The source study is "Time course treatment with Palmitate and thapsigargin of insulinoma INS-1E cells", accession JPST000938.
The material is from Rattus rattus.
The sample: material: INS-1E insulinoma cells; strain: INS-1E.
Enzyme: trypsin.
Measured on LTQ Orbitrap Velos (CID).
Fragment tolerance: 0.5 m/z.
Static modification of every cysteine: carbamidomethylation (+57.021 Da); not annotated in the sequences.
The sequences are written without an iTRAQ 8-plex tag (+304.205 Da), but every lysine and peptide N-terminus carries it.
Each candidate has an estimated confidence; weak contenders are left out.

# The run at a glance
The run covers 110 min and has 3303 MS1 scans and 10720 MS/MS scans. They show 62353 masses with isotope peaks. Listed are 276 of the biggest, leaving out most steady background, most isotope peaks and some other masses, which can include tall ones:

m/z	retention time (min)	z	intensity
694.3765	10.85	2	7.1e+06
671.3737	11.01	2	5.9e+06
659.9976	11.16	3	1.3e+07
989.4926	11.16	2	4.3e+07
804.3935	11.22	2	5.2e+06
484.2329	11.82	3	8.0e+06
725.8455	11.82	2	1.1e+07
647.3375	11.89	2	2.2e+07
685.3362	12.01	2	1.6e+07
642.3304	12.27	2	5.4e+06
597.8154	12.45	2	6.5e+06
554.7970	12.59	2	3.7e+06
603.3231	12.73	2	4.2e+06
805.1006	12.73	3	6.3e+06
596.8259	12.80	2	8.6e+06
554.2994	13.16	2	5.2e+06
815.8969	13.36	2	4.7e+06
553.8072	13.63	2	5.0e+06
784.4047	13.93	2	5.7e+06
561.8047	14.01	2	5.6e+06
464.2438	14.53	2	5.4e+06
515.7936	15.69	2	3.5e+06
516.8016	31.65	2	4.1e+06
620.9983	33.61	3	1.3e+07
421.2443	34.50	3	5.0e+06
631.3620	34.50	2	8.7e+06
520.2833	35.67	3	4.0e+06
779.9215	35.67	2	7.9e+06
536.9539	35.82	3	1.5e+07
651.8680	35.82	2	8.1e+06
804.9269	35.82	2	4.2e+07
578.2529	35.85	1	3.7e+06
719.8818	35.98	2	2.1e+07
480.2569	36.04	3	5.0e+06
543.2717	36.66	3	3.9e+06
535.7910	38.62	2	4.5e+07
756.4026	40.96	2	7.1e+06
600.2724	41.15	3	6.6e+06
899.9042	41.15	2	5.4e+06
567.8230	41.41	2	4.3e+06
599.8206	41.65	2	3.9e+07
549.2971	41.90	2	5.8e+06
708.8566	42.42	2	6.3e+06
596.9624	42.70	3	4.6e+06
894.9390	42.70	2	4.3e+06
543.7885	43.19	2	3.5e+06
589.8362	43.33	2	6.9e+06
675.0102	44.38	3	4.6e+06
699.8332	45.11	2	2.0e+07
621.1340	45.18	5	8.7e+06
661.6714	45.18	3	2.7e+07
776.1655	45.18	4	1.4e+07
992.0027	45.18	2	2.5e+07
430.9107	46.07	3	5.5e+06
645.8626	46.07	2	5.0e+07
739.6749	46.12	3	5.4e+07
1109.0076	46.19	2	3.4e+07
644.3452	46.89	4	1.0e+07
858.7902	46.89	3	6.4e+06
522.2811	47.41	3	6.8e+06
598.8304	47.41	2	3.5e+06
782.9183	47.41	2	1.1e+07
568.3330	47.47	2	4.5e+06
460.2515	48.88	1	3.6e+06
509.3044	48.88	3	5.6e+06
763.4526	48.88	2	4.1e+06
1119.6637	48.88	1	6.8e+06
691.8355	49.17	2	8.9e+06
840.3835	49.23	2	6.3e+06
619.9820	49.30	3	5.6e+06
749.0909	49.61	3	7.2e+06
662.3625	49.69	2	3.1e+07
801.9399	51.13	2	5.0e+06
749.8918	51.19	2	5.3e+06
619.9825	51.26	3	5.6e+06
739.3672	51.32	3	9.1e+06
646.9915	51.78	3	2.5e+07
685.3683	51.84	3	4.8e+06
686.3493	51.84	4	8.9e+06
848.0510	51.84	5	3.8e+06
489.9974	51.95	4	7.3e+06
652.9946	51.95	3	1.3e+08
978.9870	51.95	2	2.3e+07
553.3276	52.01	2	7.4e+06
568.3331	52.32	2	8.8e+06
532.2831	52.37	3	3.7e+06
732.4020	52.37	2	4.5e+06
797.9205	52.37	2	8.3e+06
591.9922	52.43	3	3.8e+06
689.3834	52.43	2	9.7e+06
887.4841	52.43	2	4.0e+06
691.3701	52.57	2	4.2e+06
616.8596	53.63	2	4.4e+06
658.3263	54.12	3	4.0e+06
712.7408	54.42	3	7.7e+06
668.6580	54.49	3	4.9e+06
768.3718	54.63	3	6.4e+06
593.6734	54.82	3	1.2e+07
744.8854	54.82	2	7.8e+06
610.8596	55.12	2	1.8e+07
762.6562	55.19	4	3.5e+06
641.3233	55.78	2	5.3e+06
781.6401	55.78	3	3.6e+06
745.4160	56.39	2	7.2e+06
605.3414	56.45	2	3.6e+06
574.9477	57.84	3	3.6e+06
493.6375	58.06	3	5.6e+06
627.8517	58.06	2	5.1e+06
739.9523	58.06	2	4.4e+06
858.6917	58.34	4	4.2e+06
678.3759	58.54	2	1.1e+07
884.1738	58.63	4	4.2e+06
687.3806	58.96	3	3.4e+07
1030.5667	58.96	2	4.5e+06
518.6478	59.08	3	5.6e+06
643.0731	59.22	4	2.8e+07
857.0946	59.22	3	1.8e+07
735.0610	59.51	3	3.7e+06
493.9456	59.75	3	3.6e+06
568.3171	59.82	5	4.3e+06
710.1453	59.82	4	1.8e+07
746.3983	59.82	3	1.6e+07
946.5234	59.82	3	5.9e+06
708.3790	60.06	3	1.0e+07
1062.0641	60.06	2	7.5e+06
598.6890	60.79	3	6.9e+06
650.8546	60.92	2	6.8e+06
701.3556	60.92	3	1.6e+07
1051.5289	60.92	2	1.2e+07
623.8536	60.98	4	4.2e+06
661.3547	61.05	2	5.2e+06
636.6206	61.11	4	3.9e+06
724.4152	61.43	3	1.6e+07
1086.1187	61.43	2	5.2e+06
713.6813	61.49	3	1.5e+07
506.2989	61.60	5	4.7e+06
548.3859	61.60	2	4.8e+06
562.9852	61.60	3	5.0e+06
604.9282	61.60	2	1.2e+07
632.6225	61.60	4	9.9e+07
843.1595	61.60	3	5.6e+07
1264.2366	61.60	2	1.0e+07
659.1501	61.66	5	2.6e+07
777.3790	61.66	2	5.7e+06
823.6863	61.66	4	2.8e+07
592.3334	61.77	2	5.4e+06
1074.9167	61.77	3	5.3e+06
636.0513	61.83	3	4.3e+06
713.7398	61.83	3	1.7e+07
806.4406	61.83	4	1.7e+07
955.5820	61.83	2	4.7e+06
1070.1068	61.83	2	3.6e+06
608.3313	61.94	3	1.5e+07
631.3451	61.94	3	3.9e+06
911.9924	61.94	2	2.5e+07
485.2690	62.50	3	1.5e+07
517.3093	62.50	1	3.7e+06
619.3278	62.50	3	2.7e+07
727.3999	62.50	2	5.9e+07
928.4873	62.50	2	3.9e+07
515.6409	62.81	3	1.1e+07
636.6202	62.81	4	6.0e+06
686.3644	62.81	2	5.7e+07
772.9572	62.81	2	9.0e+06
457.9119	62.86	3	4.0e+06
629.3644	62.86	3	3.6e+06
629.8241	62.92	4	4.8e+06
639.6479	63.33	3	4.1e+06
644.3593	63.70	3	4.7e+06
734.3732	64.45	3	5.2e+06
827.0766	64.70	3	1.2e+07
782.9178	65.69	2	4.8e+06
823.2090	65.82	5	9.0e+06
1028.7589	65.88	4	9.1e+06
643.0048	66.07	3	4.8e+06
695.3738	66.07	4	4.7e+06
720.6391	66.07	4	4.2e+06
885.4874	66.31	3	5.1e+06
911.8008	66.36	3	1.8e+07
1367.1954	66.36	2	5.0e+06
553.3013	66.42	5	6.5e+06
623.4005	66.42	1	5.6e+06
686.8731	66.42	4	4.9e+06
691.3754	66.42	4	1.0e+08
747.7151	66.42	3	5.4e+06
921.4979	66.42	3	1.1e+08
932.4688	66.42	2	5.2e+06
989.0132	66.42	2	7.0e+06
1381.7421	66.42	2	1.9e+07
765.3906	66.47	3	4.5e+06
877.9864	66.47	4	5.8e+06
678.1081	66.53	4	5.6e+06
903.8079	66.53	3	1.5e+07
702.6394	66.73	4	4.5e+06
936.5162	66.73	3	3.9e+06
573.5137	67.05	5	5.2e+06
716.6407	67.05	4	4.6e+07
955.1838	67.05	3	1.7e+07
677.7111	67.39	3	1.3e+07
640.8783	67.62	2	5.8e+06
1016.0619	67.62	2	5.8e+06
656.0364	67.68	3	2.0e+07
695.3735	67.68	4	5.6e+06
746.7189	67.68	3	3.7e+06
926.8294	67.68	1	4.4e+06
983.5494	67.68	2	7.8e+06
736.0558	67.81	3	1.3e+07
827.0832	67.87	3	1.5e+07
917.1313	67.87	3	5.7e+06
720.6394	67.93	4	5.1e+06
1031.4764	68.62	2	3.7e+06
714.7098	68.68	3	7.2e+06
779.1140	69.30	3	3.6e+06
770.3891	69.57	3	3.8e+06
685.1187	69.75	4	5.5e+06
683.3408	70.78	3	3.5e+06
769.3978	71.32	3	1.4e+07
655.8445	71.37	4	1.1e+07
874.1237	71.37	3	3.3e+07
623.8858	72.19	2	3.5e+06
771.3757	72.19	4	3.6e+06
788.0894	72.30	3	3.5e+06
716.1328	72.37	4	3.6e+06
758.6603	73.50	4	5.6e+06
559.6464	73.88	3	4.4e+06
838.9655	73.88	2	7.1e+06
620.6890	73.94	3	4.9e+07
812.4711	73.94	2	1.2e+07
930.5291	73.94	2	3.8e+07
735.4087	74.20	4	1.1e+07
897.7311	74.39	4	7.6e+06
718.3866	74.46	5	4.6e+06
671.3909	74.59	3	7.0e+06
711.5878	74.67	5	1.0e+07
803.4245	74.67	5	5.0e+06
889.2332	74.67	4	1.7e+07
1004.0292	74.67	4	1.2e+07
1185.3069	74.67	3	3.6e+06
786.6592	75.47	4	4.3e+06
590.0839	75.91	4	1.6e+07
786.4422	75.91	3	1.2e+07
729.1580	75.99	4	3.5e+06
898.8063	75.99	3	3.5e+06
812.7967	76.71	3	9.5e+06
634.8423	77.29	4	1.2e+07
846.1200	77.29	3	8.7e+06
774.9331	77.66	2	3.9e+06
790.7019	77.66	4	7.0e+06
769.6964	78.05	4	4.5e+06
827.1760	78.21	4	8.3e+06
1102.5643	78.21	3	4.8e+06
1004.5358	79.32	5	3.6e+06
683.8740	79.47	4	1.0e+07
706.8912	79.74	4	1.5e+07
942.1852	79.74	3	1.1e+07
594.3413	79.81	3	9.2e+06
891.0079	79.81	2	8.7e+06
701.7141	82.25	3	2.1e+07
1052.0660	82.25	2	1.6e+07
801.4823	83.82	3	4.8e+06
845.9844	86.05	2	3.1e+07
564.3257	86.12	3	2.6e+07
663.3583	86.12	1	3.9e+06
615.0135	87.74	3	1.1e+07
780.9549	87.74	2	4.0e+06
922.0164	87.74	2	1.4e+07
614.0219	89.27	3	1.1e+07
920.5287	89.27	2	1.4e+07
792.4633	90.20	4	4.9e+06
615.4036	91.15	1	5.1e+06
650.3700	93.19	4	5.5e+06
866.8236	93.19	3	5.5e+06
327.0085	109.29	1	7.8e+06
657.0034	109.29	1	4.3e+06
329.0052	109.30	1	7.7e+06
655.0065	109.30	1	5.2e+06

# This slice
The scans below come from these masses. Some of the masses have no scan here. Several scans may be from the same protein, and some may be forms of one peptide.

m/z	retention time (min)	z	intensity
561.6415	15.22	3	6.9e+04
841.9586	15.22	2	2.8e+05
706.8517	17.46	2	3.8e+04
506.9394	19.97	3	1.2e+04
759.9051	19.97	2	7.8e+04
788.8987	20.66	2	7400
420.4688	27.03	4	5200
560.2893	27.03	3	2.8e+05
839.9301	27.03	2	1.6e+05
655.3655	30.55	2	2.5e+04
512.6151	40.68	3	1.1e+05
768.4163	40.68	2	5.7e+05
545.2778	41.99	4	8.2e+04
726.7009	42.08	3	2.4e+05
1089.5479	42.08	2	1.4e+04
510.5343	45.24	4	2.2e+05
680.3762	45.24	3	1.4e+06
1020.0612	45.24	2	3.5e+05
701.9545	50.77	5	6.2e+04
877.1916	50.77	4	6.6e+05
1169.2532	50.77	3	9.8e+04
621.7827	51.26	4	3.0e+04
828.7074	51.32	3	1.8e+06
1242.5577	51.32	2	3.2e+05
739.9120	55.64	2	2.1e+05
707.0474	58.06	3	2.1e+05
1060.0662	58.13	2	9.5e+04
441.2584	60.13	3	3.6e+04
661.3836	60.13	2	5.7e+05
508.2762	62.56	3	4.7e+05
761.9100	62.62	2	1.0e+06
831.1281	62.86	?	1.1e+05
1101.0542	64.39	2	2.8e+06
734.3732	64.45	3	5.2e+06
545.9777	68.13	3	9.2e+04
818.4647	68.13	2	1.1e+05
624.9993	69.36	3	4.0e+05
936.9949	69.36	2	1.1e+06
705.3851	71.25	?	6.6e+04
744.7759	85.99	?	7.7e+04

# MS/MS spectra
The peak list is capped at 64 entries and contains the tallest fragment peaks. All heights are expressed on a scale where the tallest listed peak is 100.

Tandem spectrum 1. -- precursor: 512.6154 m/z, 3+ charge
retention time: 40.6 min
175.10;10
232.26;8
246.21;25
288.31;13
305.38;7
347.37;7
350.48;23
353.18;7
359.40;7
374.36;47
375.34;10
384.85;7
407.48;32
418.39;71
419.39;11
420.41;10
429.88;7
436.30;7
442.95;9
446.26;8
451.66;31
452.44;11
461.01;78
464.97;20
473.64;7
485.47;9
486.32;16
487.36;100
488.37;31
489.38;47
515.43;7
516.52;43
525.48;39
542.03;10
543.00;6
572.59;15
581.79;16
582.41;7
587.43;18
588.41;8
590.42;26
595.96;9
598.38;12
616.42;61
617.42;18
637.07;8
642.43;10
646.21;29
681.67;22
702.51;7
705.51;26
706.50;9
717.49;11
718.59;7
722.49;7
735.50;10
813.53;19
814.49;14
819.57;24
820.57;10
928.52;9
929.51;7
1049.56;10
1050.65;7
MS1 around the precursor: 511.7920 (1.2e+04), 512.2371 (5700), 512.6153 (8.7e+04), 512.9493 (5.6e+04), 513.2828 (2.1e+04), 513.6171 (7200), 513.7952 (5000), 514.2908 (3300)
Peak labels:
  175.10 y1 +R
  246.21 y2 +A
  374.36 y3 +Q
  487.36 y4 +L
  616.42 y5 +E
  717.49 y6 +T
  359.40 y6^2
  418.39 b1 +L
  489.38 b2 +A
  590.42 b3 +T
  705.51 b4 +D
  819.57 b5 +N
  461.01 b6^2 +T
  1049.56 b7 +E
  525.48 b7^2
  581.79 b8^2 +L
  646.21 b9^2 +Q
  681.67 b10^2 +A
  598.38 y5-18
  813.53 y7-18
  407.48 y7-18^2
  928.52 y8-18
  464.97 y8-18^2
  515.43 y9-18^2
  516.52 b7-18^2
  637.07 b9-18^2
  375.34 y3 iso1
  419.39 b1 iso1
  488.37 y4 iso1
  617.42 y5 iso1
  706.50 b4 iso1
  820.57 b5 iso1
  1050.65 b7 iso1
Match: LATDNTELQAR (prob. 0.99)

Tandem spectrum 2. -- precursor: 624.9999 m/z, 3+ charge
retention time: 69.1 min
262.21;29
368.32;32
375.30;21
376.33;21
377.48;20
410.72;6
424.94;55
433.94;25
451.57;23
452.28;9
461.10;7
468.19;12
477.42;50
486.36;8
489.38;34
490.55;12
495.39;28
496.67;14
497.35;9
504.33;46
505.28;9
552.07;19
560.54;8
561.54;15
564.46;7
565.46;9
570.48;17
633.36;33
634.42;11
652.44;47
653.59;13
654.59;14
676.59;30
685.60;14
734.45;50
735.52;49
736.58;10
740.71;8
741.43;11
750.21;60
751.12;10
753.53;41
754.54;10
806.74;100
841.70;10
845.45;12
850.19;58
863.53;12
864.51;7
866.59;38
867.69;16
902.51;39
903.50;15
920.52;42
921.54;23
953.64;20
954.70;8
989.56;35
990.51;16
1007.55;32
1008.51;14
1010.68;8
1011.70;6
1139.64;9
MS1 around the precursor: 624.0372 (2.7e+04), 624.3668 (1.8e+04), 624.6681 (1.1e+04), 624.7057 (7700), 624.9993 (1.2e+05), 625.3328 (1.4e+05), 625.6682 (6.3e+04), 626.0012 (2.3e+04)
Peak labels:
  262.21 y2 +SR
  375.30 y3 +L
  504.33 y4 +E
  633.36 y5 +E
  734.45 y6 +T
  863.53 y7 +E
  920.52 y8 +G
  461.10 y8^2
  1007.55 y9 +S
  376.33 b1 +A
  489.38 b2 +L
  652.44 b3 +Y
  753.53 b4 +T
  866.59 b5 +L
  953.64 b6 +S
  1010.68 b7 +G
  1139.64 b8 +E
  570.48 b8^2
  685.60 b10^2 +TE
  750.21 b11^2 +E
  806.74 b12^2 +L
  850.19 b13^2 +S
  486.36 y4-18
  845.45 y7-18
  495.39 y9-18^2
  676.59 b10-18^2
  490.55 b2 iso1
  505.28 y4 iso1
  653.59 b3 iso1
  754.54 b4 iso1
  864.51 y7 iso1
  867.69 b5 iso1
  921.54 y8 iso1
  954.70 b6 iso1
  1008.51 y9 iso1
Match: ALYTLSGETEELSR (prob. 0.99)

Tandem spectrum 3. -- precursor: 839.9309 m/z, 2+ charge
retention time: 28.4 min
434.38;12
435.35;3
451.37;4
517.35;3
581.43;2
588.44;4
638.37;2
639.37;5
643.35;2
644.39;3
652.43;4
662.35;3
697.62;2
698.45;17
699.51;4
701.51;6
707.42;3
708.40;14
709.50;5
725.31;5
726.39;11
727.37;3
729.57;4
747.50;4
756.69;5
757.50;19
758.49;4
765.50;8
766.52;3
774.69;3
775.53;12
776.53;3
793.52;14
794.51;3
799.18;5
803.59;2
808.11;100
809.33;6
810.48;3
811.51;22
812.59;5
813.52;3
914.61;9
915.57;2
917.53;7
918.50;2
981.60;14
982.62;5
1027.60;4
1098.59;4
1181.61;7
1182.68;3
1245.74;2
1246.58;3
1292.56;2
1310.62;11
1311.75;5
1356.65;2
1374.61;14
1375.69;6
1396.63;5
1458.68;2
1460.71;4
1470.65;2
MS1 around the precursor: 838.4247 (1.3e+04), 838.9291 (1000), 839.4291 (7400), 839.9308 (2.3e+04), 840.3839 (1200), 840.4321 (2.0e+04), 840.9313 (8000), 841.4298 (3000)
Peak labels:
  451.37 y1 +K
  698.45 y3 +CS
  914.61 y5 +TD
  1027.60 y6 +I
  1098.59 y7 +A
  1245.74 y8 +M(+15.99)
  434.38 b1 +E
  581.43 b2 +M(+15.99)
  652.43 b3 +A
  765.50 b4 +I
  981.60 b6 +TD
  747.50 b4-18
  435.35 b1 iso1
  699.51 y3 iso1
  766.52 b4 iso1
  915.57 y5 iso1
  982.62 b6 iso1
Match: EM(+15.99)AITDCSK (prob. 0.90)

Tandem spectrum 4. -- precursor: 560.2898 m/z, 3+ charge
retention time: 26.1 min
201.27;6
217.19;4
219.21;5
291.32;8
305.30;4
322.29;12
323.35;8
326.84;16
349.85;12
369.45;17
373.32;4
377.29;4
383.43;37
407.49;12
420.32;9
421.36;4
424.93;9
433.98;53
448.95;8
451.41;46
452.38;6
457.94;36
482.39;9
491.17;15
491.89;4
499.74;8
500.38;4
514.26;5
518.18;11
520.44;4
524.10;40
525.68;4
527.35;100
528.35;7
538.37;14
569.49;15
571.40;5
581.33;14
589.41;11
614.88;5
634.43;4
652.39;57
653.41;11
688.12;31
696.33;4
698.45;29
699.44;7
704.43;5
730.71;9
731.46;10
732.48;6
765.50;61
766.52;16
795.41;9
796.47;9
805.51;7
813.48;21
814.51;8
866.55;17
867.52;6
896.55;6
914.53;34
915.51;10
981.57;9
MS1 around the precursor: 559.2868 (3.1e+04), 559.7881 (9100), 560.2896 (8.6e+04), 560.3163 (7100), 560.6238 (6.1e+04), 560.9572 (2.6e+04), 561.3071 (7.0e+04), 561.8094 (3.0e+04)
Same neutral mass as scan 3, in a different charge state, but 2 min earlier. Shared peaks include that scan's b2, b3, b4, b6, y1, y3 and y5.
Peak labels:
  451.41 y1 +K
  538.37 y2 +S
  698.45 y3 +C
  349.85 y3^2
  813.48 y4 +D
  407.49 y4^2
  914.53 y5 +T
  457.94 y5^2
  514.26 y6^2 +I
  581.33 b2 +EM(+15.99)
  291.32 b2^2
  652.39 b3 +A
  326.84 b3^2
  765.50 b4 +I
  383.43 b4^2
  866.55 b5 +T
  433.98 b5^2
  981.57 b6 +D
  491.17 b6^2
  571.40 b7^2 +C
  520.44 y2-18
  796.47 y4-17
  896.55 y5-18
  634.43 b3-18
  424.93 b5-18^2
  482.39 b6-18^2
  452.38 y1 iso1
  653.41 b3 iso1
  699.44 y3 iso1
  766.52 b4 iso1
  814.51 y4 iso1
  867.52 b5 iso1
  915.51 y5 iso1
Match: EM(+15.99)AITDCSK (prob. 0.99)

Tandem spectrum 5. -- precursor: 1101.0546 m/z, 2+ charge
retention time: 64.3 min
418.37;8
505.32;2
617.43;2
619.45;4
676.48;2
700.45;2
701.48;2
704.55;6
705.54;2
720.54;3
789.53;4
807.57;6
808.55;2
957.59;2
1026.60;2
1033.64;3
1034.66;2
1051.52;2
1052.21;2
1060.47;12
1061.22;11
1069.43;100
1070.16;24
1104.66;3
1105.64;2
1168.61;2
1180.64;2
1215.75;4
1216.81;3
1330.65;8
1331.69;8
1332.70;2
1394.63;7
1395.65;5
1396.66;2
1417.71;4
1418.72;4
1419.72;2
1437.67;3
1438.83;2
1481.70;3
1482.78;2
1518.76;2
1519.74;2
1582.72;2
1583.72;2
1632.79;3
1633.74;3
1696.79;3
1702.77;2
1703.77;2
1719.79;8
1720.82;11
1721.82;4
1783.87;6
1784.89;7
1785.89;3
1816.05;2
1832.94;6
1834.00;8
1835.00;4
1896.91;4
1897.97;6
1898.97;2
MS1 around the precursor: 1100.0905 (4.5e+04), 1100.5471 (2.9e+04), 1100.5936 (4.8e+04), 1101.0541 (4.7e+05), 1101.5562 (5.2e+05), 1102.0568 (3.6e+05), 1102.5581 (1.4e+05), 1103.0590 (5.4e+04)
Peak labels:
  617.43 y5
  1168.61 y9
  1394.63 y11 +PE
  1481.70 y12 +S
  1696.79 y14 +NT
  1783.87 y15 +S
  418.37 b1 +L
  505.32 b2 +S
  619.45 b3 +N
  720.54 b4 +T
  807.57 b5 +S
  1033.64 b7 +PE
  1180.64 b8 +F
  1437.67 b10 +QE
  1784.89 b13 +M(+15.99)SL
  1897.97 b14 +L
  789.53 b5-18
  808.55 b5 iso1
  1034.66 b7 iso1
  1395.65 y11 iso1
  1438.83 b10 iso1
  1482.78 y12 iso1
  1785.89 b13 iso1
  1898.97 b14 iso1
Match: LSNTSPEFQEM(+15.99)SLLER (prob. 0.99)

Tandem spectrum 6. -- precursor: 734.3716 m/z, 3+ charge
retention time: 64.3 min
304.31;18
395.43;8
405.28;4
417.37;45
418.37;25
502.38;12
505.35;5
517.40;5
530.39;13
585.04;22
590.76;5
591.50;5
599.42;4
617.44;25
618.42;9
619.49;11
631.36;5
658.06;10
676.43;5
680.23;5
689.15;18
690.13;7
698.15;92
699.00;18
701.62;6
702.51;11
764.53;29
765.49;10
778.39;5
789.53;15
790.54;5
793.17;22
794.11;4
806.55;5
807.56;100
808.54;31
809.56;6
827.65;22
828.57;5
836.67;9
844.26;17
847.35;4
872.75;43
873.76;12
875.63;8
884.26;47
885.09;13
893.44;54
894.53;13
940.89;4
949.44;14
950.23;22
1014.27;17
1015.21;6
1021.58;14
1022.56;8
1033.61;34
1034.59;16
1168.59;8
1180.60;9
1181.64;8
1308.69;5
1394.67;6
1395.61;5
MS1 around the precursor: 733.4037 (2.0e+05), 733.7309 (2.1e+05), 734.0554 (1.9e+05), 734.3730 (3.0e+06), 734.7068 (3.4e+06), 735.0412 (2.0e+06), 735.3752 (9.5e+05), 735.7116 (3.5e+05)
The same neutral mass as scan 5, in a different charge state and at about the same time. Recurring here: scan 5's b2, b3, b5, b7, b8, y5, y9 and y11.
Peak labels:
  304.31 y2 +ER
  417.37 y3 +L
  530.39 y4 +L
  617.44 y5 +S
  764.53 y6 +M(+15.99)
  893.44 y7 +E
  1021.58 y8 +Q
  1168.59 y9 +F
  585.04 y9^2
  1394.67 y11 +PE
  698.15 y11^2
  505.35 b2 +LS
  619.49 b3 +N
  807.56 b5 +TS
  1033.61 b7 +PE
  517.40 b7^2
  1180.60 b8 +F
  1308.69 b9 +Q
  793.17 b11^2 +EM(+15.99)
  836.67 b12^2 +S
  949.44 b14^2 +LL
  1014.27 b15^2 +E
  599.42 y5-18
  502.38 y8-18^2
  689.15 y11-18^2
  702.51 b4-18
  789.53 b5-18
  827.65 b12-18^2
  884.26 b13-18^2
  591.50 a3
  618.42 y5 iso1
  765.49 y6 iso1
  808.54 b5 iso1
  894.53 y7 iso1
  1022.56 y8 iso1
  1034.59 b7 iso1
  1181.64 b8 iso1
  1395.61 y11 iso1
Match: LSNTSPEFQEM(+15.99)SLLER (prob. 0.99)

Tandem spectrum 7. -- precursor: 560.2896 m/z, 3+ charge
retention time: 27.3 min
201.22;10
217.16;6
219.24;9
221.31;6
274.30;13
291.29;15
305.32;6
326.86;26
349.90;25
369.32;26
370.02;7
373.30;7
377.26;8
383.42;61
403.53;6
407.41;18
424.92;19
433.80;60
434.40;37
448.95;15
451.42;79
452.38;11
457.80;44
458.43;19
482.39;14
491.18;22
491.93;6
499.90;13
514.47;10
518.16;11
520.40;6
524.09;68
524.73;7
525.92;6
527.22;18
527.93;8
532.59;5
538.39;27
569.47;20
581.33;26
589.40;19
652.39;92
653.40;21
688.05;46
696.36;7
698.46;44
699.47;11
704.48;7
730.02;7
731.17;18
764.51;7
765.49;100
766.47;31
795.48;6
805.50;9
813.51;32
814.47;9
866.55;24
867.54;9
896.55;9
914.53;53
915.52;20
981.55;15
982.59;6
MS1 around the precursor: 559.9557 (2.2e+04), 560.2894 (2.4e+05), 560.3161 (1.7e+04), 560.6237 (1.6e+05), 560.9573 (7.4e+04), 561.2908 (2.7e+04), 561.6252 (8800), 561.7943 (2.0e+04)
The same neutral mass as scan 3, in a different charge state. The peaks in common include scan 3's b2, b3, b4, b6, y1, y3 and y5.
Peak labels:
  451.42 y1 +K
  538.39 y2 +S
  698.46 y3 +C
  349.90 y3^2
  813.51 y4 +D
  407.41 y4^2
  914.53 y5 +T
  457.80 y5^2
  514.47 y6^2 +I
  581.33 b2 +EM(+15.99)
  652.39 b3 +A
  765.49 b4 +I
  383.42 b4^2
  866.55 b5 +T
  433.80 b5^2
  981.55 b6 +D
  491.18 b6^2
  520.40 y2-18
  795.48 y4-18
  896.55 y5-18
  448.95 y5-18^2
  424.92 b5-18^2
  482.39 b6-18^2
  452.38 y1 iso1
  653.40 b3 iso1
  699.47 y3 iso1
  766.47 b4 iso1
  814.47 y4 iso1
  867.54 b5 iso1
  915.52 y5 iso1
  982.59 b6 iso1
Match: EM(+15.99)AITDCSK (prob. 0.99)

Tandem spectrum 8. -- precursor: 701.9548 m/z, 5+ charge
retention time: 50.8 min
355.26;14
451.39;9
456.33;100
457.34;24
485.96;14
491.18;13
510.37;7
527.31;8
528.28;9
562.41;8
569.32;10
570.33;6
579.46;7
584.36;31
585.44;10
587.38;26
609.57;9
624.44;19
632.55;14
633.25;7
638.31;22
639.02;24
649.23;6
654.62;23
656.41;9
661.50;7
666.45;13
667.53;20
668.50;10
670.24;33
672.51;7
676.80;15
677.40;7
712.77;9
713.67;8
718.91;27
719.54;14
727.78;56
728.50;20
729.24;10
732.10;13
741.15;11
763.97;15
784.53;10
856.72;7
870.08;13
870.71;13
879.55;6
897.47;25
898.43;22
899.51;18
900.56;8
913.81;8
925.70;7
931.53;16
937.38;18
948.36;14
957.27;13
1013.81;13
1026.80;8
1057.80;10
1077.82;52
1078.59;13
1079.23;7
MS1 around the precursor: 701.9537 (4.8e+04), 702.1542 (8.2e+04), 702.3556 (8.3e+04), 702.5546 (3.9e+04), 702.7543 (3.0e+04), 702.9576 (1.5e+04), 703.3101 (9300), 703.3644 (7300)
Peak labels:
  456.33 y4
  584.36 y5 +Q
  784.53 y7 +SL
  676.80 y12^2
  741.15 y13^2 +Q
  1026.80 y18^2
  654.62 b6^2
  727.78 b7^2 +M(+15.99)
  856.72 b9^2 +PC
  957.27 b11^2 +NS
  1013.81 b12^2 +L
  1077.82 b13^2 +Q
  457.34 y4 iso1
  585.44 y5 iso1
Match: DKEPTQM(+15.99)PCNSLQPEQVDSLQPSPR (prob. 0.99)

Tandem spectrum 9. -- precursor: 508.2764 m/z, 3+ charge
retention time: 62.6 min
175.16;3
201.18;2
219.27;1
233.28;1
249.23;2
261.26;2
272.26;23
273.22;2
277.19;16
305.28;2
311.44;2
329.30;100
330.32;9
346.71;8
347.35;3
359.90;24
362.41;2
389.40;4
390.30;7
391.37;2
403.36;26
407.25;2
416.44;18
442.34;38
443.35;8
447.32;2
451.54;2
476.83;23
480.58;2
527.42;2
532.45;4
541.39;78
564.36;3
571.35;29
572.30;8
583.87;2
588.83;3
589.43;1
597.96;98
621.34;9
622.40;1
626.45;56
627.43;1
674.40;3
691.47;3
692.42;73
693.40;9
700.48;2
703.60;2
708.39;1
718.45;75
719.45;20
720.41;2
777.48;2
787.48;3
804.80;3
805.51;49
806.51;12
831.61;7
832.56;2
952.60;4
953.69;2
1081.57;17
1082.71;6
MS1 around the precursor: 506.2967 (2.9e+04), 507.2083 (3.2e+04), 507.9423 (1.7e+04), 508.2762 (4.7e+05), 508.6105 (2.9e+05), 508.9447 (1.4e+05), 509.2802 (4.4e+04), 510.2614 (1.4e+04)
Peak labels:
  175.16 y1 +R
  272.26 y2 +P
  329.30 y3 +G
  442.34 y4 +L
  571.35 y5 +E
  718.45 y6 +F
  359.90 y6^2
  831.61 y7 +I
  416.44 y7^2
  564.36 b3 +GSD
  621.34 b4 +G
  692.42 b5 +A
  805.51 b6 +I
  403.36 b6^2
  952.60 b7 +F
  476.83 b7^2
  1081.57 b8 +E
  541.39 b8^2
  597.96 b9^2 +L
  626.45 b10^2 +G
  407.25 y7-18^2
  674.40 b5-18
  787.48 b6-18
  532.45 b8-18^2
  588.83 b9-18^2
  443.35 y4 iso1
  572.30 y5 iso1
  622.40 b4 iso1
  693.40 b5 iso1
  719.45 y6 iso1
  806.51 b6 iso1
  832.56 y7 iso1
  953.69 b7 iso1
  1082.71 b8 iso1
Match: GSDGAIFELGPR (prob. 0.99)

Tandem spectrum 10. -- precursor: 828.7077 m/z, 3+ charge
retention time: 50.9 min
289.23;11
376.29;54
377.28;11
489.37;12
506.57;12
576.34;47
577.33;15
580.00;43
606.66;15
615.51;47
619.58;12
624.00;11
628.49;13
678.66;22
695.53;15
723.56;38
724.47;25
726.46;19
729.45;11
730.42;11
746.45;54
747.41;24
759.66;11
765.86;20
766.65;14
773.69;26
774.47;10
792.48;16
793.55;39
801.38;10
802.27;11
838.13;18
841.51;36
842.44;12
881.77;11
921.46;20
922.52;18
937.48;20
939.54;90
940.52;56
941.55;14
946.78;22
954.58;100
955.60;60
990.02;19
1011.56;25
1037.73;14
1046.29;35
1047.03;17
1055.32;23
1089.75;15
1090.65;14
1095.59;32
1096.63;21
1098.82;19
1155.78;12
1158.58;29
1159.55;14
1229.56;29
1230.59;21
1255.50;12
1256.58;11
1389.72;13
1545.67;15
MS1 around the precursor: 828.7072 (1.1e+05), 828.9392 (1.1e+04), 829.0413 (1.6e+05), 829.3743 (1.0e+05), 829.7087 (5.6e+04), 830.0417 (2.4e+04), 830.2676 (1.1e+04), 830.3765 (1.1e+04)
Peak labels:
  289.23 y2 +NR
  376.29 y3 +S
  489.37 y4 +L
  576.34 y5 +S
  723.56 y6 +M(+15.99)
  939.54 y8 +ES
  1095.59 y10 +GV
  1255.50 y11 +C
  628.49 y11^2
  765.86 y14^2 +GM(+15.99)A
  726.46 b4
  841.51 b5 +D
  954.58 b6 +I
  1011.56 b7 +G
  1158.58 b8 +M(+15.99)
  580.00 b8^2
  1229.56 b9 +A
  615.51 b9^2
  1389.72 b10 +C
  695.53 b10^2
  1545.67 b12 +GV
  773.69 b12^2
  838.13 b13^2 +E
  881.77 b14^2 +S
  1055.32 b17^2 +M(+15.99)SL
  1098.82 b18^2 +S
  1155.78 b19^2 +N
  792.48 y7-18
  921.46 y8-18
  937.48 b6-17
  1046.29 b17-18^2
  1089.75 b18-18^2
  377.28 y3 iso1
  577.33 y5 iso1
  842.44 b5 iso1
  940.52 y8 iso1
  955.60 b6 iso1
  1096.63 y10 iso1
  1159.55 b8 iso1
  1230.59 b9 iso1
  1256.58 y11 iso1
Match: NGSYDIGM(+15.99)ACGVESM(+15.99)SLSNR (prob. 0.99)

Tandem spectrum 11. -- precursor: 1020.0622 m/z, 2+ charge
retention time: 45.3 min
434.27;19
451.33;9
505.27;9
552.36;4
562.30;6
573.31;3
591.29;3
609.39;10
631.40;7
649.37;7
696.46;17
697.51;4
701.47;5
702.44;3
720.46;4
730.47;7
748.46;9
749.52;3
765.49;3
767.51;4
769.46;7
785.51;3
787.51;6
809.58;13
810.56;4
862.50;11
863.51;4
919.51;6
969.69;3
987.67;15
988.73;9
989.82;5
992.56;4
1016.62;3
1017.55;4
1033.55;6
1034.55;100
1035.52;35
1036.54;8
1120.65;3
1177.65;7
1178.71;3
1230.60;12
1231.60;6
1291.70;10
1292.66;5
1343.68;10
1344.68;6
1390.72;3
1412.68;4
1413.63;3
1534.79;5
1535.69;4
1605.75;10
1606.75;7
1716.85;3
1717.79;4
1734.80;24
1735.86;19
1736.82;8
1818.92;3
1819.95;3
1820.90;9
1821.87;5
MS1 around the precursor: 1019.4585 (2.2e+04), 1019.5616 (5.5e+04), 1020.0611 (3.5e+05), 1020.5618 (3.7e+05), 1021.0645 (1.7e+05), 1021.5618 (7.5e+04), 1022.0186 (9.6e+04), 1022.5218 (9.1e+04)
Peak labels:
  451.33 y1 +K
  552.36 y2 +T
  609.39 y3 +G
  696.46 y4 +S
  809.58 y5 +L
  1120.65 y8 +DPV
  1177.65 y9 +G
  1291.70 y10 +N
  1390.72 y11 +V
  1534.79 y13 +GS
  1605.75 y14 +A
  434.27 b1 +E
  505.27 b2 +A
  562.30 b3 +G
  649.37 b4 +S
  748.46 b5 +V
  862.50 b6 +N
  919.51 b7 +G
  1034.55 b8 +D
  1230.60 b10 +PV
  1343.68 b11 +L
  591.29 y3-18
  987.67 y7-18
  631.40 b4-18
  1016.62 b8-18
  1017.55 b8-17
  1412.68 b12-18
  720.46 a5
  697.51 y4 iso1
  749.52 b5 iso1
  810.56 y5 iso1
  863.51 b6 iso1
  988.73 y7-18 iso1
  1035.52 b8 iso1
  1178.71 y9 iso1
  1231.60 b10 iso1
  1292.66 y10 iso1
  1344.68 b11 iso1
  1535.69 y13 iso1
  1606.75 y14 iso1
Match: EAGSVNGDPVLSGTK (prob. 0.99)

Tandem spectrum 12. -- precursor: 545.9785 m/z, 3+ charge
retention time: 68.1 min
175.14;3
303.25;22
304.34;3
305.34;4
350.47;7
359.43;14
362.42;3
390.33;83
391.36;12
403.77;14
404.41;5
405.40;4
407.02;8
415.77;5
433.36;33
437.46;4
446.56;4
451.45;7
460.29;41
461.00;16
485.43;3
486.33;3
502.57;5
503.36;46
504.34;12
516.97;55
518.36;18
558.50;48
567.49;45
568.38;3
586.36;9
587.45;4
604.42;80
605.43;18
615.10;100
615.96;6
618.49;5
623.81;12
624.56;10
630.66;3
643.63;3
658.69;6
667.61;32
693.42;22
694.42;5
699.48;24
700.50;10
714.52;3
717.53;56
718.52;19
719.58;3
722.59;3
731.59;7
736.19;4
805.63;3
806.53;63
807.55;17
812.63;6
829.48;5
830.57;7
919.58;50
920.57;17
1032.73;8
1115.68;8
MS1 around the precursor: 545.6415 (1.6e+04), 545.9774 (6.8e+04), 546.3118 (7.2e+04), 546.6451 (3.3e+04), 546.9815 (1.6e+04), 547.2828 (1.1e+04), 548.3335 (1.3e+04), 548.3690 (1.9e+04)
Peak labels:
  175.14 y1 +R
  303.25 y2 +Q
  390.33 y3 +S
  503.36 y4 +L
  604.42 y5 +T
  717.53 y6 +L
  359.43 y6^2
  830.57 y7 +I
  415.77 y7^2
  1115.68 y10 +GDL
  558.50 y10^2
  693.42 b4
  806.53 b5 +L
  403.77 b5^2
  919.58 b6 +I
  460.29 b6^2
  1032.73 b7 +L
  516.97 b7^2
  567.49 b8^2 +T
  623.81 b9^2 +L
  667.61 b10^2 +S
  731.59 b11^2 +Q
  485.43 y4-18
  586.36 y5-18
  699.48 y6-18
  407.02 y7-18^2
  451.45 b6-18^2
  615.10 b9-18^2
  722.59 b11-18^2
  391.36 y3 iso1
  504.34 y4 iso1
  605.43 y5 iso1
  694.42 b4 iso1
  700.50 y6-18 iso1
  718.52 y6 iso1
  807.55 b5 iso1
  920.57 b6 iso1
Match: SEGDLILTLSQR (prob. 0.99)

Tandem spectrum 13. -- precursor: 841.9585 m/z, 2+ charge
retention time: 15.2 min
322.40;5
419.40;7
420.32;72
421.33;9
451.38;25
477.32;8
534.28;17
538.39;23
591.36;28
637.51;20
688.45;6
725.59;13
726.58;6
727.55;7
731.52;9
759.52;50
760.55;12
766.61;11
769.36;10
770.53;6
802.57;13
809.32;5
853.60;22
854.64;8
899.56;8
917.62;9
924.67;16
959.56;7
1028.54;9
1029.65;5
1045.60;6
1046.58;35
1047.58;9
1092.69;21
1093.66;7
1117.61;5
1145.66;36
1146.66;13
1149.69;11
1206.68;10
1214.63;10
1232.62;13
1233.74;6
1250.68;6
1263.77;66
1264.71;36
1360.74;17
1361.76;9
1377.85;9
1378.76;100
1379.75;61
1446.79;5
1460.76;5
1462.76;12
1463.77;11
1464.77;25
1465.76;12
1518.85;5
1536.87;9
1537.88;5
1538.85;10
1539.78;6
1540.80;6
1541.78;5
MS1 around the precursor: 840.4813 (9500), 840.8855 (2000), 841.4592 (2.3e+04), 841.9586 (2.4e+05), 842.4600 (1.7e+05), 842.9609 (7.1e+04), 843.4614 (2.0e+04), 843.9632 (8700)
Peak labels:
  451.38 y1 +K
  538.39 y2 +S
  637.51 y3 +V
  766.61 y4 +E
  853.60 y5 +S
  924.67 y6 +A
  1092.69 y8 +PA
  1149.69 y9 +G
  1206.68 y10 +G
  1263.77 y11 +G
  420.32 b1 +D
  477.32 b2 +G
  534.28 b3 +G
  591.36 b4 +G
  688.45 b5 +P
  759.52 b6 +A
  917.62 b8 +AS
  1046.58 b9 +E
  1145.66 b10 +V
  1232.62 b11 +S
  899.56 b8-18
  1028.54 b9-18
  1214.63 b11-18
  731.52 a6
  1117.61 a10
  421.33 b1 iso1
  760.55 b6 iso1
  854.64 y5 iso1
  1029.65 b9-18 iso1
  1047.58 b9 iso1
  1093.66 y8 iso1
  1146.66 b10 iso1
  1233.74 b11 iso1
  1264.71 y11 iso1
Match: DGGGPAASEVSK (prob. 0.99)

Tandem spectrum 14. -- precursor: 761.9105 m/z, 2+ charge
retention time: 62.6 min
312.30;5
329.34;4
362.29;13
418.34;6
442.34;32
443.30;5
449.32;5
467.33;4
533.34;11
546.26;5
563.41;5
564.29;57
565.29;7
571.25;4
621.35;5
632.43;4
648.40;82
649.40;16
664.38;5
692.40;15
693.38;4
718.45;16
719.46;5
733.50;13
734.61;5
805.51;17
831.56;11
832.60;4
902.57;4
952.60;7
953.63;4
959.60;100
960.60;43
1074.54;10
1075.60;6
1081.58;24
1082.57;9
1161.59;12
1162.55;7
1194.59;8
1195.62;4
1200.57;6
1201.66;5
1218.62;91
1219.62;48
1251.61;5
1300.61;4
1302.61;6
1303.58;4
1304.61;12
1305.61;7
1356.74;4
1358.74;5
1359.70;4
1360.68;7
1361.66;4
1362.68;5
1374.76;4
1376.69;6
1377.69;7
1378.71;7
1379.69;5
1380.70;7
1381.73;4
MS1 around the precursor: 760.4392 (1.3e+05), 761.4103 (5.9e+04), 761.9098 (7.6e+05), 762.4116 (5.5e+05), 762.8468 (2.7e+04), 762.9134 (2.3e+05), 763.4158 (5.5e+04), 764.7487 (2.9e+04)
Same neutral mass as scan 9, in a different charge state and at about the same time. Shared peaks include that scan's b6, b7, b8, y3, y4, y5, y6 and y7.
Peak labels:
  329.34 y3 +GPR
  442.34 y4 +L
  571.25 y5 +E
  718.45 y6 +F
  831.56 y7 +I
  902.57 y8 +A
  959.60 y9 +G
  1074.54 y10 +D
  1161.59 y11 +S
  362.29 b1 +G
  449.32 b2 +S
  564.29 b3 +D
  621.35 b4 +G
  692.40 b5 +A
  805.51 b6 +I
  952.60 b7 +F
  1081.58 b8 +E
  1194.59 b9 +L
  1251.61 b10 +G
  312.30 y3-17
  546.26 b3-18
  664.38 a5
  443.30 y4 iso1
  565.29 b3 iso1
  693.38 b5 iso1
  719.46 y6 iso1
  832.60 y7 iso1
  953.63 b7 iso1
  960.60 y9 iso1
  1075.60 y10 iso1
  1082.57 b8 iso1
  1162.55 y11 iso1
  1195.62 b9 iso1
Match: GSDGAIFELGPR (prob. 0.99)

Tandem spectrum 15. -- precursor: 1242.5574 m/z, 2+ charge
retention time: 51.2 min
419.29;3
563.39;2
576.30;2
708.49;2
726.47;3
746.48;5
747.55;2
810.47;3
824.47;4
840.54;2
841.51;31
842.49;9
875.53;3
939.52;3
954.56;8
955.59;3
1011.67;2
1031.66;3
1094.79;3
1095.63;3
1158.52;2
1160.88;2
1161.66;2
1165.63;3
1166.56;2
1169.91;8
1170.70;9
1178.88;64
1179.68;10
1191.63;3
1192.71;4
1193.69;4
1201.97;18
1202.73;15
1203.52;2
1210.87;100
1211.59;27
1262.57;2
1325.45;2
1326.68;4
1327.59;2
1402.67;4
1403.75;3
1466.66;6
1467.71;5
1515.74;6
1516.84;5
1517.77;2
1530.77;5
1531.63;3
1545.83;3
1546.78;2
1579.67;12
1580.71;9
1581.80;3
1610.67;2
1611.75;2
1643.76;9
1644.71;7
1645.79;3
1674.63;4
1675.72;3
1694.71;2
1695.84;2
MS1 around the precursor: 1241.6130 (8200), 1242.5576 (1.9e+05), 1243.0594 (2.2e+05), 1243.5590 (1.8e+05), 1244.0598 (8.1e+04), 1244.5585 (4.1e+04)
Same neutral mass as scan 10, in a different charge state and at about the same time. Recurring here: that scan's b5, b6, b7, b8, b12, y5, y8 and y10.
Peak labels:
  576.30 y5
  810.47 y7 +SM(+15.99)
  939.52 y8 +E
  1095.63 y10 +GV
  1326.68 y12 +AC
  1530.77 y14 +GM(+15.99)
  1643.76 y15 +I
  419.29 b1 +N
  563.39 b3 +GS
  726.47 b4 +Y
  841.51 b5 +D
  954.56 b6 +I
  1011.67 b7 +G
  1158.52 b8 +M(+15.99)
  1545.83 b12
  708.49 b4-18
  824.47 b5-17
  1211.59 b9-18
  842.49 b5 iso1
  955.59 b6 iso1
  1327.59 y12 iso1
  1531.63 y14 iso1
  1546.78 b12 iso1
  1644.71 y15 iso1
Match: NGSYDIGM(+15.99)ACGVESM(+15.99)SLSNR (prob. 0.99)

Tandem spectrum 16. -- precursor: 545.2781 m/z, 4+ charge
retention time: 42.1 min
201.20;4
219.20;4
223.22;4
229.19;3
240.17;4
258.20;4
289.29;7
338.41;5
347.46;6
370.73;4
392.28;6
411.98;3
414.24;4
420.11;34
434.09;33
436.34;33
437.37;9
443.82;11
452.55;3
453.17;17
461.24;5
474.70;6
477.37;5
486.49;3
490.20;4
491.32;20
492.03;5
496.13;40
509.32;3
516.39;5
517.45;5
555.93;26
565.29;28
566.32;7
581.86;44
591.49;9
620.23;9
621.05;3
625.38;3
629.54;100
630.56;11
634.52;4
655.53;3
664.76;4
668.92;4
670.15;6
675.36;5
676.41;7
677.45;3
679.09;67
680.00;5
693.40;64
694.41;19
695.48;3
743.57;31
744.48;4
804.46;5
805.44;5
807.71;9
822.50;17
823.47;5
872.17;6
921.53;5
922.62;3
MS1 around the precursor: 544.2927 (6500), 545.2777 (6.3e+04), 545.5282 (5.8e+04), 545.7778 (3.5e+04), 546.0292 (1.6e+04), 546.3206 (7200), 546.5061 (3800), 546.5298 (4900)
Peak labels:
  289.29 y2 +NR
  436.34 y3 +F
  565.29 y4 +E
  693.40 y5 +Q
  822.50 y6 +E
  921.53 y7 +V
  434.09 b2^2 +EK
  491.32 b3^2 +D
  555.93 b4^2 +E
  629.54 b5^2 +M(+15.99)
  679.09 b6^2 +V
  743.57 b7^2 +E
  807.71 b8^2 +Q
  872.17 b9^2 +E
  675.36 y5-18
  676.41 y5-17
  804.46 y6-18
  437.37 y3 iso1
  566.32 y4 iso1
  677.45 y5-17 iso1
  694.41 y5 iso1
  823.47 y6 iso1
  922.62 y7 iso1
Match: EKDEM(+15.99)VEQEFNR (prob. 0.99)

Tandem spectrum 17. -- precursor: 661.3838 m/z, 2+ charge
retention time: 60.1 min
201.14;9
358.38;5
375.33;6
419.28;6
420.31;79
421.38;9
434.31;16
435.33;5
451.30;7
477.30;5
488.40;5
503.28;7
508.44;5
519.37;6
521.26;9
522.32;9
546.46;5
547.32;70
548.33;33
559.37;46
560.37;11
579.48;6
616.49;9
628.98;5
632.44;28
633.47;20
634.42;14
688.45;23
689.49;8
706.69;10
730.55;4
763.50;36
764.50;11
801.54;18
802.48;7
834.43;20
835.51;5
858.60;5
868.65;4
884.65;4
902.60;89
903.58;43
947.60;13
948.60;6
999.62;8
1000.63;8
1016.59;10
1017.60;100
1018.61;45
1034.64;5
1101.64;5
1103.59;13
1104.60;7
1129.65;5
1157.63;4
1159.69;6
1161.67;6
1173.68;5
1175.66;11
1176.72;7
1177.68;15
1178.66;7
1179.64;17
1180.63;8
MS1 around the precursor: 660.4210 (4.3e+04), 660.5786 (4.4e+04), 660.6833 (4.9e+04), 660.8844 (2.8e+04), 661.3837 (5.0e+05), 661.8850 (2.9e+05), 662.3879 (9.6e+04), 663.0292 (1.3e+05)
Peak labels:
  375.33 y3 +SLR
  488.40 y4 +L
  559.37 y5 +A
  688.45 y6 +E
  801.54 y7 +I
  902.60 y8 +T
  420.31 b1 +D
  521.26 b2 +T
  634.42 b3 +I
  763.50 b4 +E
  834.43 b5 +A
  947.60 b6 +L
  1034.64 b7 +S
  884.65 y8-18
  503.28 b2-18
  616.49 b3-18
  1016.59 b7-18
  1129.65 b8-18
  421.38 b1 iso1
  560.37 y5 iso1
  689.49 y6 iso1
  764.50 b4 iso1
  802.48 y7 iso1
  835.51 b5 iso1
  903.58 y8 iso1
  948.60 b6 iso1
Match: DTIEALSLR (prob. 0.99)

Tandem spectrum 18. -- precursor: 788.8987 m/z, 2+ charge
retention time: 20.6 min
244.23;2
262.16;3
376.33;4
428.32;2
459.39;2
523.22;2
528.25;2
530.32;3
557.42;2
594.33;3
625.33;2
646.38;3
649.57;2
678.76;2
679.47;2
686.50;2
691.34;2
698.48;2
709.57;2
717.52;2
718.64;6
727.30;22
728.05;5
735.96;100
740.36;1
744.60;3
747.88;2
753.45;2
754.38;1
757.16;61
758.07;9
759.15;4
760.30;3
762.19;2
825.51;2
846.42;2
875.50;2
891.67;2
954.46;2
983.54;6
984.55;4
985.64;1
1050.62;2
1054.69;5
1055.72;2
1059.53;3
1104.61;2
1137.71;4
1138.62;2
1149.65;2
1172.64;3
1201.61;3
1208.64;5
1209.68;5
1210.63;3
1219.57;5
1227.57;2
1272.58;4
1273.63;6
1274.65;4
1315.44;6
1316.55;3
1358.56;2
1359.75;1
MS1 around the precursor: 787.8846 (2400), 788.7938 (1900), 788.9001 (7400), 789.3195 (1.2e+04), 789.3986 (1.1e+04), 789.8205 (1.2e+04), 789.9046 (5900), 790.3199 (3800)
Peak labels:
  428.32 y4
  686.50 y6 +EE
  983.54 y9 +PAE
  1054.69 y10 +A
  1201.61 y11 +M(+15.99)
  376.33 b1 +A
  594.33 b3 +M(+15.99)A
  744.60 b5-18
  984.55 y9 iso1
  1055.72 y10 iso1
Match: AM(+15.99)APAEEEVGPR (prob. 0.90)

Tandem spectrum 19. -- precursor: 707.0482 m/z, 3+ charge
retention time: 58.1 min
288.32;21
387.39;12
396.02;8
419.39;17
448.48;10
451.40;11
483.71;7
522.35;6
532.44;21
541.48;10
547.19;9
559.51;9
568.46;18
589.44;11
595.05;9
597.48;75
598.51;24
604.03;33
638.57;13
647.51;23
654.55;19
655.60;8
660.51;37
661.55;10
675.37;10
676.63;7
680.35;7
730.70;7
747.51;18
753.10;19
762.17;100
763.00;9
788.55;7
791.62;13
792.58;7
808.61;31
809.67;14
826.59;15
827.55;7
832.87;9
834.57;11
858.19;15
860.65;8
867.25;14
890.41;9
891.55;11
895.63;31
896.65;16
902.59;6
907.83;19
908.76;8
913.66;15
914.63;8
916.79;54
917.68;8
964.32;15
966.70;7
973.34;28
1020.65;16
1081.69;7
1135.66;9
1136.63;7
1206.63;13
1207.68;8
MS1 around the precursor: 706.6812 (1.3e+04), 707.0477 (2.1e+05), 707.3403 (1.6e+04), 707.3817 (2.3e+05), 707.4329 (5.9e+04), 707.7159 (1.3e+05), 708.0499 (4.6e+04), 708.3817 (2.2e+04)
Peak labels:
  288.32 y2 +LR
  387.39 y3 +V
  597.48 y5 +PL
  826.59 y7 +QT
  913.66 y8 +S
  730.70 y14^2
  419.39 b1 +N
  532.44 b2 +L
  589.44 b3 +G
  660.51 b4 +A
  747.51 b5 +S
  834.57 b6 +S
  891.55 b7 +G
  1020.65 b8 +E
  1135.66 b9 +D
  568.46 b9^2
  1206.63 b10 +A
  604.03 b10^2
  647.51 b11^2 +S
  762.17 b13^2 +QT
  867.25 b15^2 +PL
  916.79 b16^2 +V
  973.34 b17^2 +L
  808.61 y7-18
  895.63 y8-18
  966.70 y9-18
  1081.69 y10-18
  559.51 b9-18^2
  595.05 b10-18^2
  638.57 b11-18^2
  753.10 b13-18^2
  858.19 b15-18^2
  964.32 b17-18^2
  598.51 y5 iso1
  661.55 b4 iso1
  809.67 y7-18 iso1
  827.55 y7 iso1
  914.63 y8 iso1
  1136.63 b9 iso1
  1207.68 b10 iso1
Match: NLGASSGEDASQTPLVLR (prob. 0.99)

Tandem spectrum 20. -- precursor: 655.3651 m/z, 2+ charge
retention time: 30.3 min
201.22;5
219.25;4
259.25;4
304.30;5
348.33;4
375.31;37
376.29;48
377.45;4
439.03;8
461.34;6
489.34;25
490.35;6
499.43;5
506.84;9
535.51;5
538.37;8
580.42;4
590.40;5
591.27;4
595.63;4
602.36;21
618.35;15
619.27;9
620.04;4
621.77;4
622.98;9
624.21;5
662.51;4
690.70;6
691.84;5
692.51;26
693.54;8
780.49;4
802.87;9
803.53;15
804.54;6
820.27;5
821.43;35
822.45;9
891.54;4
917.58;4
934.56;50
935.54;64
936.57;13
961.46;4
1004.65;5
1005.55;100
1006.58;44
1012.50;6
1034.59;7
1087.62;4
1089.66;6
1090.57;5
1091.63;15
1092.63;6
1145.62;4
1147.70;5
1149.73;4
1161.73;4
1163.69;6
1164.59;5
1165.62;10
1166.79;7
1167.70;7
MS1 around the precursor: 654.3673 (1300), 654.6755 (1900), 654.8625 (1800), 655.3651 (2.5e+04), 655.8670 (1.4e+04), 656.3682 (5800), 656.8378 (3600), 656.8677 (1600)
Peak labels:
  375.31 y3 +VTR
  692.51 y6 +TTD
  821.43 y7 +E
  934.56 y8 +I
  376.29 b1 +A
  489.34 b2 +I
  618.35 b3 +E
  935.54 b6 +TTD
  1034.59 b7 +V
  259.25 y2-17
  348.33 a1
  461.34 a2
  590.40 a3
  377.45 b1 iso1
  693.54 y6 iso1
  822.45 y7 iso1
  936.57 b6 iso1
Match: AIETTDVTR (prob. 0.99)

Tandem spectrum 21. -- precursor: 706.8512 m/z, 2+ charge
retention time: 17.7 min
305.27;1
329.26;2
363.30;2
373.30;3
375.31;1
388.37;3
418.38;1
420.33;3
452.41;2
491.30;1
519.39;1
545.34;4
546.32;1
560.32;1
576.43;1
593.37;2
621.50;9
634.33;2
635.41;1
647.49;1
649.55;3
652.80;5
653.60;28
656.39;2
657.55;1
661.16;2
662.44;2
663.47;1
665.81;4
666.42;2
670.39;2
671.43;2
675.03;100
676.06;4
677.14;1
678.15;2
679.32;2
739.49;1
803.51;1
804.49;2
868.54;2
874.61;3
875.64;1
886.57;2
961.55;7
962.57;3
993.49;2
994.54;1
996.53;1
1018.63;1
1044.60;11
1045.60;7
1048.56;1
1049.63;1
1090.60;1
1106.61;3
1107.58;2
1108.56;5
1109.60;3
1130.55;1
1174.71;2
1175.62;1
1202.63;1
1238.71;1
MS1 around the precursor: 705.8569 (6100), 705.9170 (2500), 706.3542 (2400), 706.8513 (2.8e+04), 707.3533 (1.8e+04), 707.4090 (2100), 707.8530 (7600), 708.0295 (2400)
Peak labels:
  545.34 y4
  874.61 y7 +AEE
  961.55 y8 +S
  452.41 b1 +M(+15.99)
  1109.60 b7
  546.32 y4 iso1
  875.64 y7 iso1
  962.57 y8 iso1
Match: M(+15.99)SAEEQLER (prob. 0.90)

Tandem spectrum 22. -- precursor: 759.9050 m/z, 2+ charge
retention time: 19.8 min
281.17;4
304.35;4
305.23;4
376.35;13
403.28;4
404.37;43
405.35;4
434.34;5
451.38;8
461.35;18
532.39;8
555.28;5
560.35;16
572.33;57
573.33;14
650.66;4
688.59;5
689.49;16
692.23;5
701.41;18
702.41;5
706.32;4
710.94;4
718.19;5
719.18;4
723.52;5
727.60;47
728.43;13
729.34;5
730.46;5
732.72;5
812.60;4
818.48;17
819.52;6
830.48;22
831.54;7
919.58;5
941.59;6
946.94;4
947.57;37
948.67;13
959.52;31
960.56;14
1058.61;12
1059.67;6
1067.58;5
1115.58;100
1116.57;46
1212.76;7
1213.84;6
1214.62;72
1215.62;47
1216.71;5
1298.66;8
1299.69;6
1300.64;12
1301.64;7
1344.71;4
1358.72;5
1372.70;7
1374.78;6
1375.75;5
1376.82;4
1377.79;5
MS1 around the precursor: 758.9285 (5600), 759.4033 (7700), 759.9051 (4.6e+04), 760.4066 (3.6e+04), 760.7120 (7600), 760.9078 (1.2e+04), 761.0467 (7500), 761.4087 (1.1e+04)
Peak labels:
  572.33 y5
  701.41 y6 +E
  830.48 y7 +E
  959.52 y8 +E
  1058.61 y9 +V
  1115.58 y10 +G
  404.37 b1 +V
  461.35 b2 +G
  560.35 b3 +V
  689.49 b4 +E
  818.48 b5 +E
  947.57 b6 +E
  1216.71 b9 +PTA
  1344.71 b10 +Q
  555.28 y5-17
  941.59 y8-18
  376.35 a1
  532.39 a3
  919.58 a6
  405.35 b1 iso1
  573.33 y5 iso1
  702.41 y6 iso1
  819.52 b5 iso1
  831.54 y7 iso1
  948.67 b6 iso1
  960.56 y8 iso1
  1059.67 y9 iso1
  1116.57 y10 iso1
Match: VGVEEEPTAQR (prob. 0.99)

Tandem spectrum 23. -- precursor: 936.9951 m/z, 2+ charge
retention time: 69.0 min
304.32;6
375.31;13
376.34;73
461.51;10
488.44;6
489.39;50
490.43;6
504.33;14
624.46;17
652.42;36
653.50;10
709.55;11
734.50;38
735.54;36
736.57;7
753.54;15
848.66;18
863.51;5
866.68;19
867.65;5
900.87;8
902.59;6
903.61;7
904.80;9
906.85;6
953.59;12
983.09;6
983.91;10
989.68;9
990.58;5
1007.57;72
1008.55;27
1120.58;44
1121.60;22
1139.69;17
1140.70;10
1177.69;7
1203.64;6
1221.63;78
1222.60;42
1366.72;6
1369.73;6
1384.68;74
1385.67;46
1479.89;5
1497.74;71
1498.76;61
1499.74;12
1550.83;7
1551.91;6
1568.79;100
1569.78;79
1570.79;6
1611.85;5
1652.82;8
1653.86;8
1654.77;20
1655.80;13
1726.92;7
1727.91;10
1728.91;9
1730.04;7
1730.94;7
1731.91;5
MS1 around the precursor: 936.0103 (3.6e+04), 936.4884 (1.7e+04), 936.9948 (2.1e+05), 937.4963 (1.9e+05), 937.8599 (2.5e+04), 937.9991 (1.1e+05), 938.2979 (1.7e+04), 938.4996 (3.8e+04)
Same neutral mass as scan 2, at another charge and at about the same time. Shared peaks include scan 2's b5, b6, b8, y3, y4, y6, y7 and y9.
Peak labels:
  375.31 y3 +LSR
  504.33 y4 +E
  734.50 y6 +TE
  863.51 y7 +E
  1007.57 y9 +SG
  1120.58 y10 +L
  1221.63 y11 +T
  1384.68 y12 +Y
  1497.74 y13 +L
  376.34 b1 +A
  489.39 b2 +L
  652.42 b3 +Y
  753.54 b4 +T
  866.68 b5 +L
  953.59 b6 +S
  1139.69 b8 +GE
  1369.73 b10 +TE
  1611.85 b12 +EL
  902.59 y8-18
  1203.64 y11-18
  1366.72 y12-18
  1479.89 y13-18
  848.66 b5-18
  461.51 a2
  624.46 a3
  490.43 b2 iso1
  653.50 b3 iso1
  867.65 b5 iso1
  1008.55 y9 iso1
  1121.60 y10 iso1
  1140.70 b8 iso1
  1222.60 y11 iso1
  1385.67 y12 iso1
Match: ALYTLSGETEELSR (prob. 0.99)

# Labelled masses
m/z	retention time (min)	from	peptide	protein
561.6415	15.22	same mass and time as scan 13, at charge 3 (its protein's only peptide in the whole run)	DGGGPAASEVSK	Larp7 (rests on one peptide)
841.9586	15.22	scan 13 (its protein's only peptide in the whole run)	DGGGPAASEVSK	Larp7 (rests on one peptide)
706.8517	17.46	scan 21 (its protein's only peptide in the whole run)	M(+15.99)SAEEQLER	Plekha7 (rests on one peptide)
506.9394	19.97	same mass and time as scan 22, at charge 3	VGVEEEPTAQR	Mki67
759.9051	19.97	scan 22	VGVEEEPTAQR	Mki67
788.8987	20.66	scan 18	AM(+15.99)APAEEEVGPR	Camsap3
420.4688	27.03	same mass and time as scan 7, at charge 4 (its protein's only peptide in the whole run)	EM(+15.99)AITDCSK	Ttc1 (rests on one peptide)
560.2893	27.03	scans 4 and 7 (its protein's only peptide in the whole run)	EM(+15.99)AITDCSK	Ttc1 (rests on one peptide)
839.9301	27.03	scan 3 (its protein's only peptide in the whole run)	EM(+15.99)AITDCSK	Ttc1 (rests on one peptide)
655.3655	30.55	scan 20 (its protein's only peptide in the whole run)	AIETTDVTR	Usp47 (rests on one peptide)
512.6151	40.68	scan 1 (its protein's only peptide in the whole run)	LATDNTELQAR	Numa1 (rests on one peptide)
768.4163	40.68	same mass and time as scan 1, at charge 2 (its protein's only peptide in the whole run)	LATDNTELQAR	Numa1 (rests on one peptide)
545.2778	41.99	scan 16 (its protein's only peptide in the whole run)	EKDEM(+15.99)VEQEFNR	Kdm1a (rests on one peptide)
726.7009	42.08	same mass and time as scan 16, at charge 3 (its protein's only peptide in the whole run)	EKDEM(+15.99)VEQEFNR	Kdm1a (rests on one peptide)
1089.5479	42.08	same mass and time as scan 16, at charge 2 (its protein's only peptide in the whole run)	EKDEM(+15.99)VEQEFNR	Kdm1a (rests on one peptide)
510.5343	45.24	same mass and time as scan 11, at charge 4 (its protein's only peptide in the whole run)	EAGSVNGDPVLSGTK	Custos (rests on one peptide)
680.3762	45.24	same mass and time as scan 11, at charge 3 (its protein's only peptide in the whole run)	EAGSVNGDPVLSGTK	Custos (rests on one peptide)
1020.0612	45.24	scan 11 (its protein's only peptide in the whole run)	EAGSVNGDPVLSGTK	Custos (rests on one peptide)
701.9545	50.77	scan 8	DKEPTQM(+15.99)PCNSLQPEQVDSLQPSPR	Mki67
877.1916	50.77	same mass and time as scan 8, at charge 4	DKEPTQM(+15.99)PCNSLQPEQVDSLQPSPR	Mki67
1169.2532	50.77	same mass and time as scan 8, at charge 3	DKEPTQM(+15.99)PCNSLQPEQVDSLQPSPR	Mki67
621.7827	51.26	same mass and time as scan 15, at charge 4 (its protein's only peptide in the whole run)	NGSYDIGM(+15.99)ACGVESM(+15.99)SLSNR	Acaa1a (rests on one peptide)
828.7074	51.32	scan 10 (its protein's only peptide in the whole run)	NGSYDIGM(+15.99)ACGVESM(+15.99)SLSNR	Acaa1a (rests on one peptide)
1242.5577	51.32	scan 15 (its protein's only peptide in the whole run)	NGSYDIGM(+15.99)ACGVESM(+15.99)SLSNR	Acaa1a (rests on one peptide)
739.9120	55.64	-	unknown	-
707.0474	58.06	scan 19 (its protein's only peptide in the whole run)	NLGASSGEDASQTPLVLR	KIAA1671 homolog (A0A0G2JZ88) (rests on one peptide)
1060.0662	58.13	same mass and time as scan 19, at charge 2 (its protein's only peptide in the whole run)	NLGASSGEDASQTPLVLR	KIAA1671 homolog (A0A0G2JZ88) (rests on one peptide)
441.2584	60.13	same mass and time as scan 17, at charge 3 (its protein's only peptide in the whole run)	DTIEALSLR	Thnsl2 (rests on one peptide)
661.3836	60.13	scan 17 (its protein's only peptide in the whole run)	DTIEALSLR	Thnsl2 (rests on one peptide)
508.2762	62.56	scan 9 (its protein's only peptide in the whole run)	GSDGAIFELGPR	Ppox (rests on one peptide)
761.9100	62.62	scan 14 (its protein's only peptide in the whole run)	GSDGAIFELGPR	Ppox (rests on one peptide)
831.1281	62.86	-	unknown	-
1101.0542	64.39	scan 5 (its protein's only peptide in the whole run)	LSNTSPEFQEM(+15.99)SLLER	Sacm1l (rests on one peptide)
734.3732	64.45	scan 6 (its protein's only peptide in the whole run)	LSNTSPEFQEM(+15.99)SLLER	Sacm1l (rests on one peptide)
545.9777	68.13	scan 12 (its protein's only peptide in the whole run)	SEGDLILTLSQR	Ep400 (rests on one peptide)
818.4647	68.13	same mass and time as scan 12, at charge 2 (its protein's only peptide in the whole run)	SEGDLILTLSQR	Ep400 (rests on one peptide)
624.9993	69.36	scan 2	ALYTLSGETEELSR	Camsap3
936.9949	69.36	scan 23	ALYTLSGETEELSR	Camsap3
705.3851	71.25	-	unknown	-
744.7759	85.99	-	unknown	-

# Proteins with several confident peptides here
- Scans 2, 18 and 23: 2 peptides of Calmodulin regulated spectrin-associated protein family, member 3 (Camsap3, A0A8I6AHT4, Rattus norvegicus). These scans cover residues 994-1005 and 1203-1216 of its 1281 residues.
- Scans 8 and 22: 2 peptides of Marker of proliferation Ki-67 (Mki67, D4A0Y6, Rattus norvegicus). These scans cover residues 2612-2622 and 2698-2722 of its 3121 residues.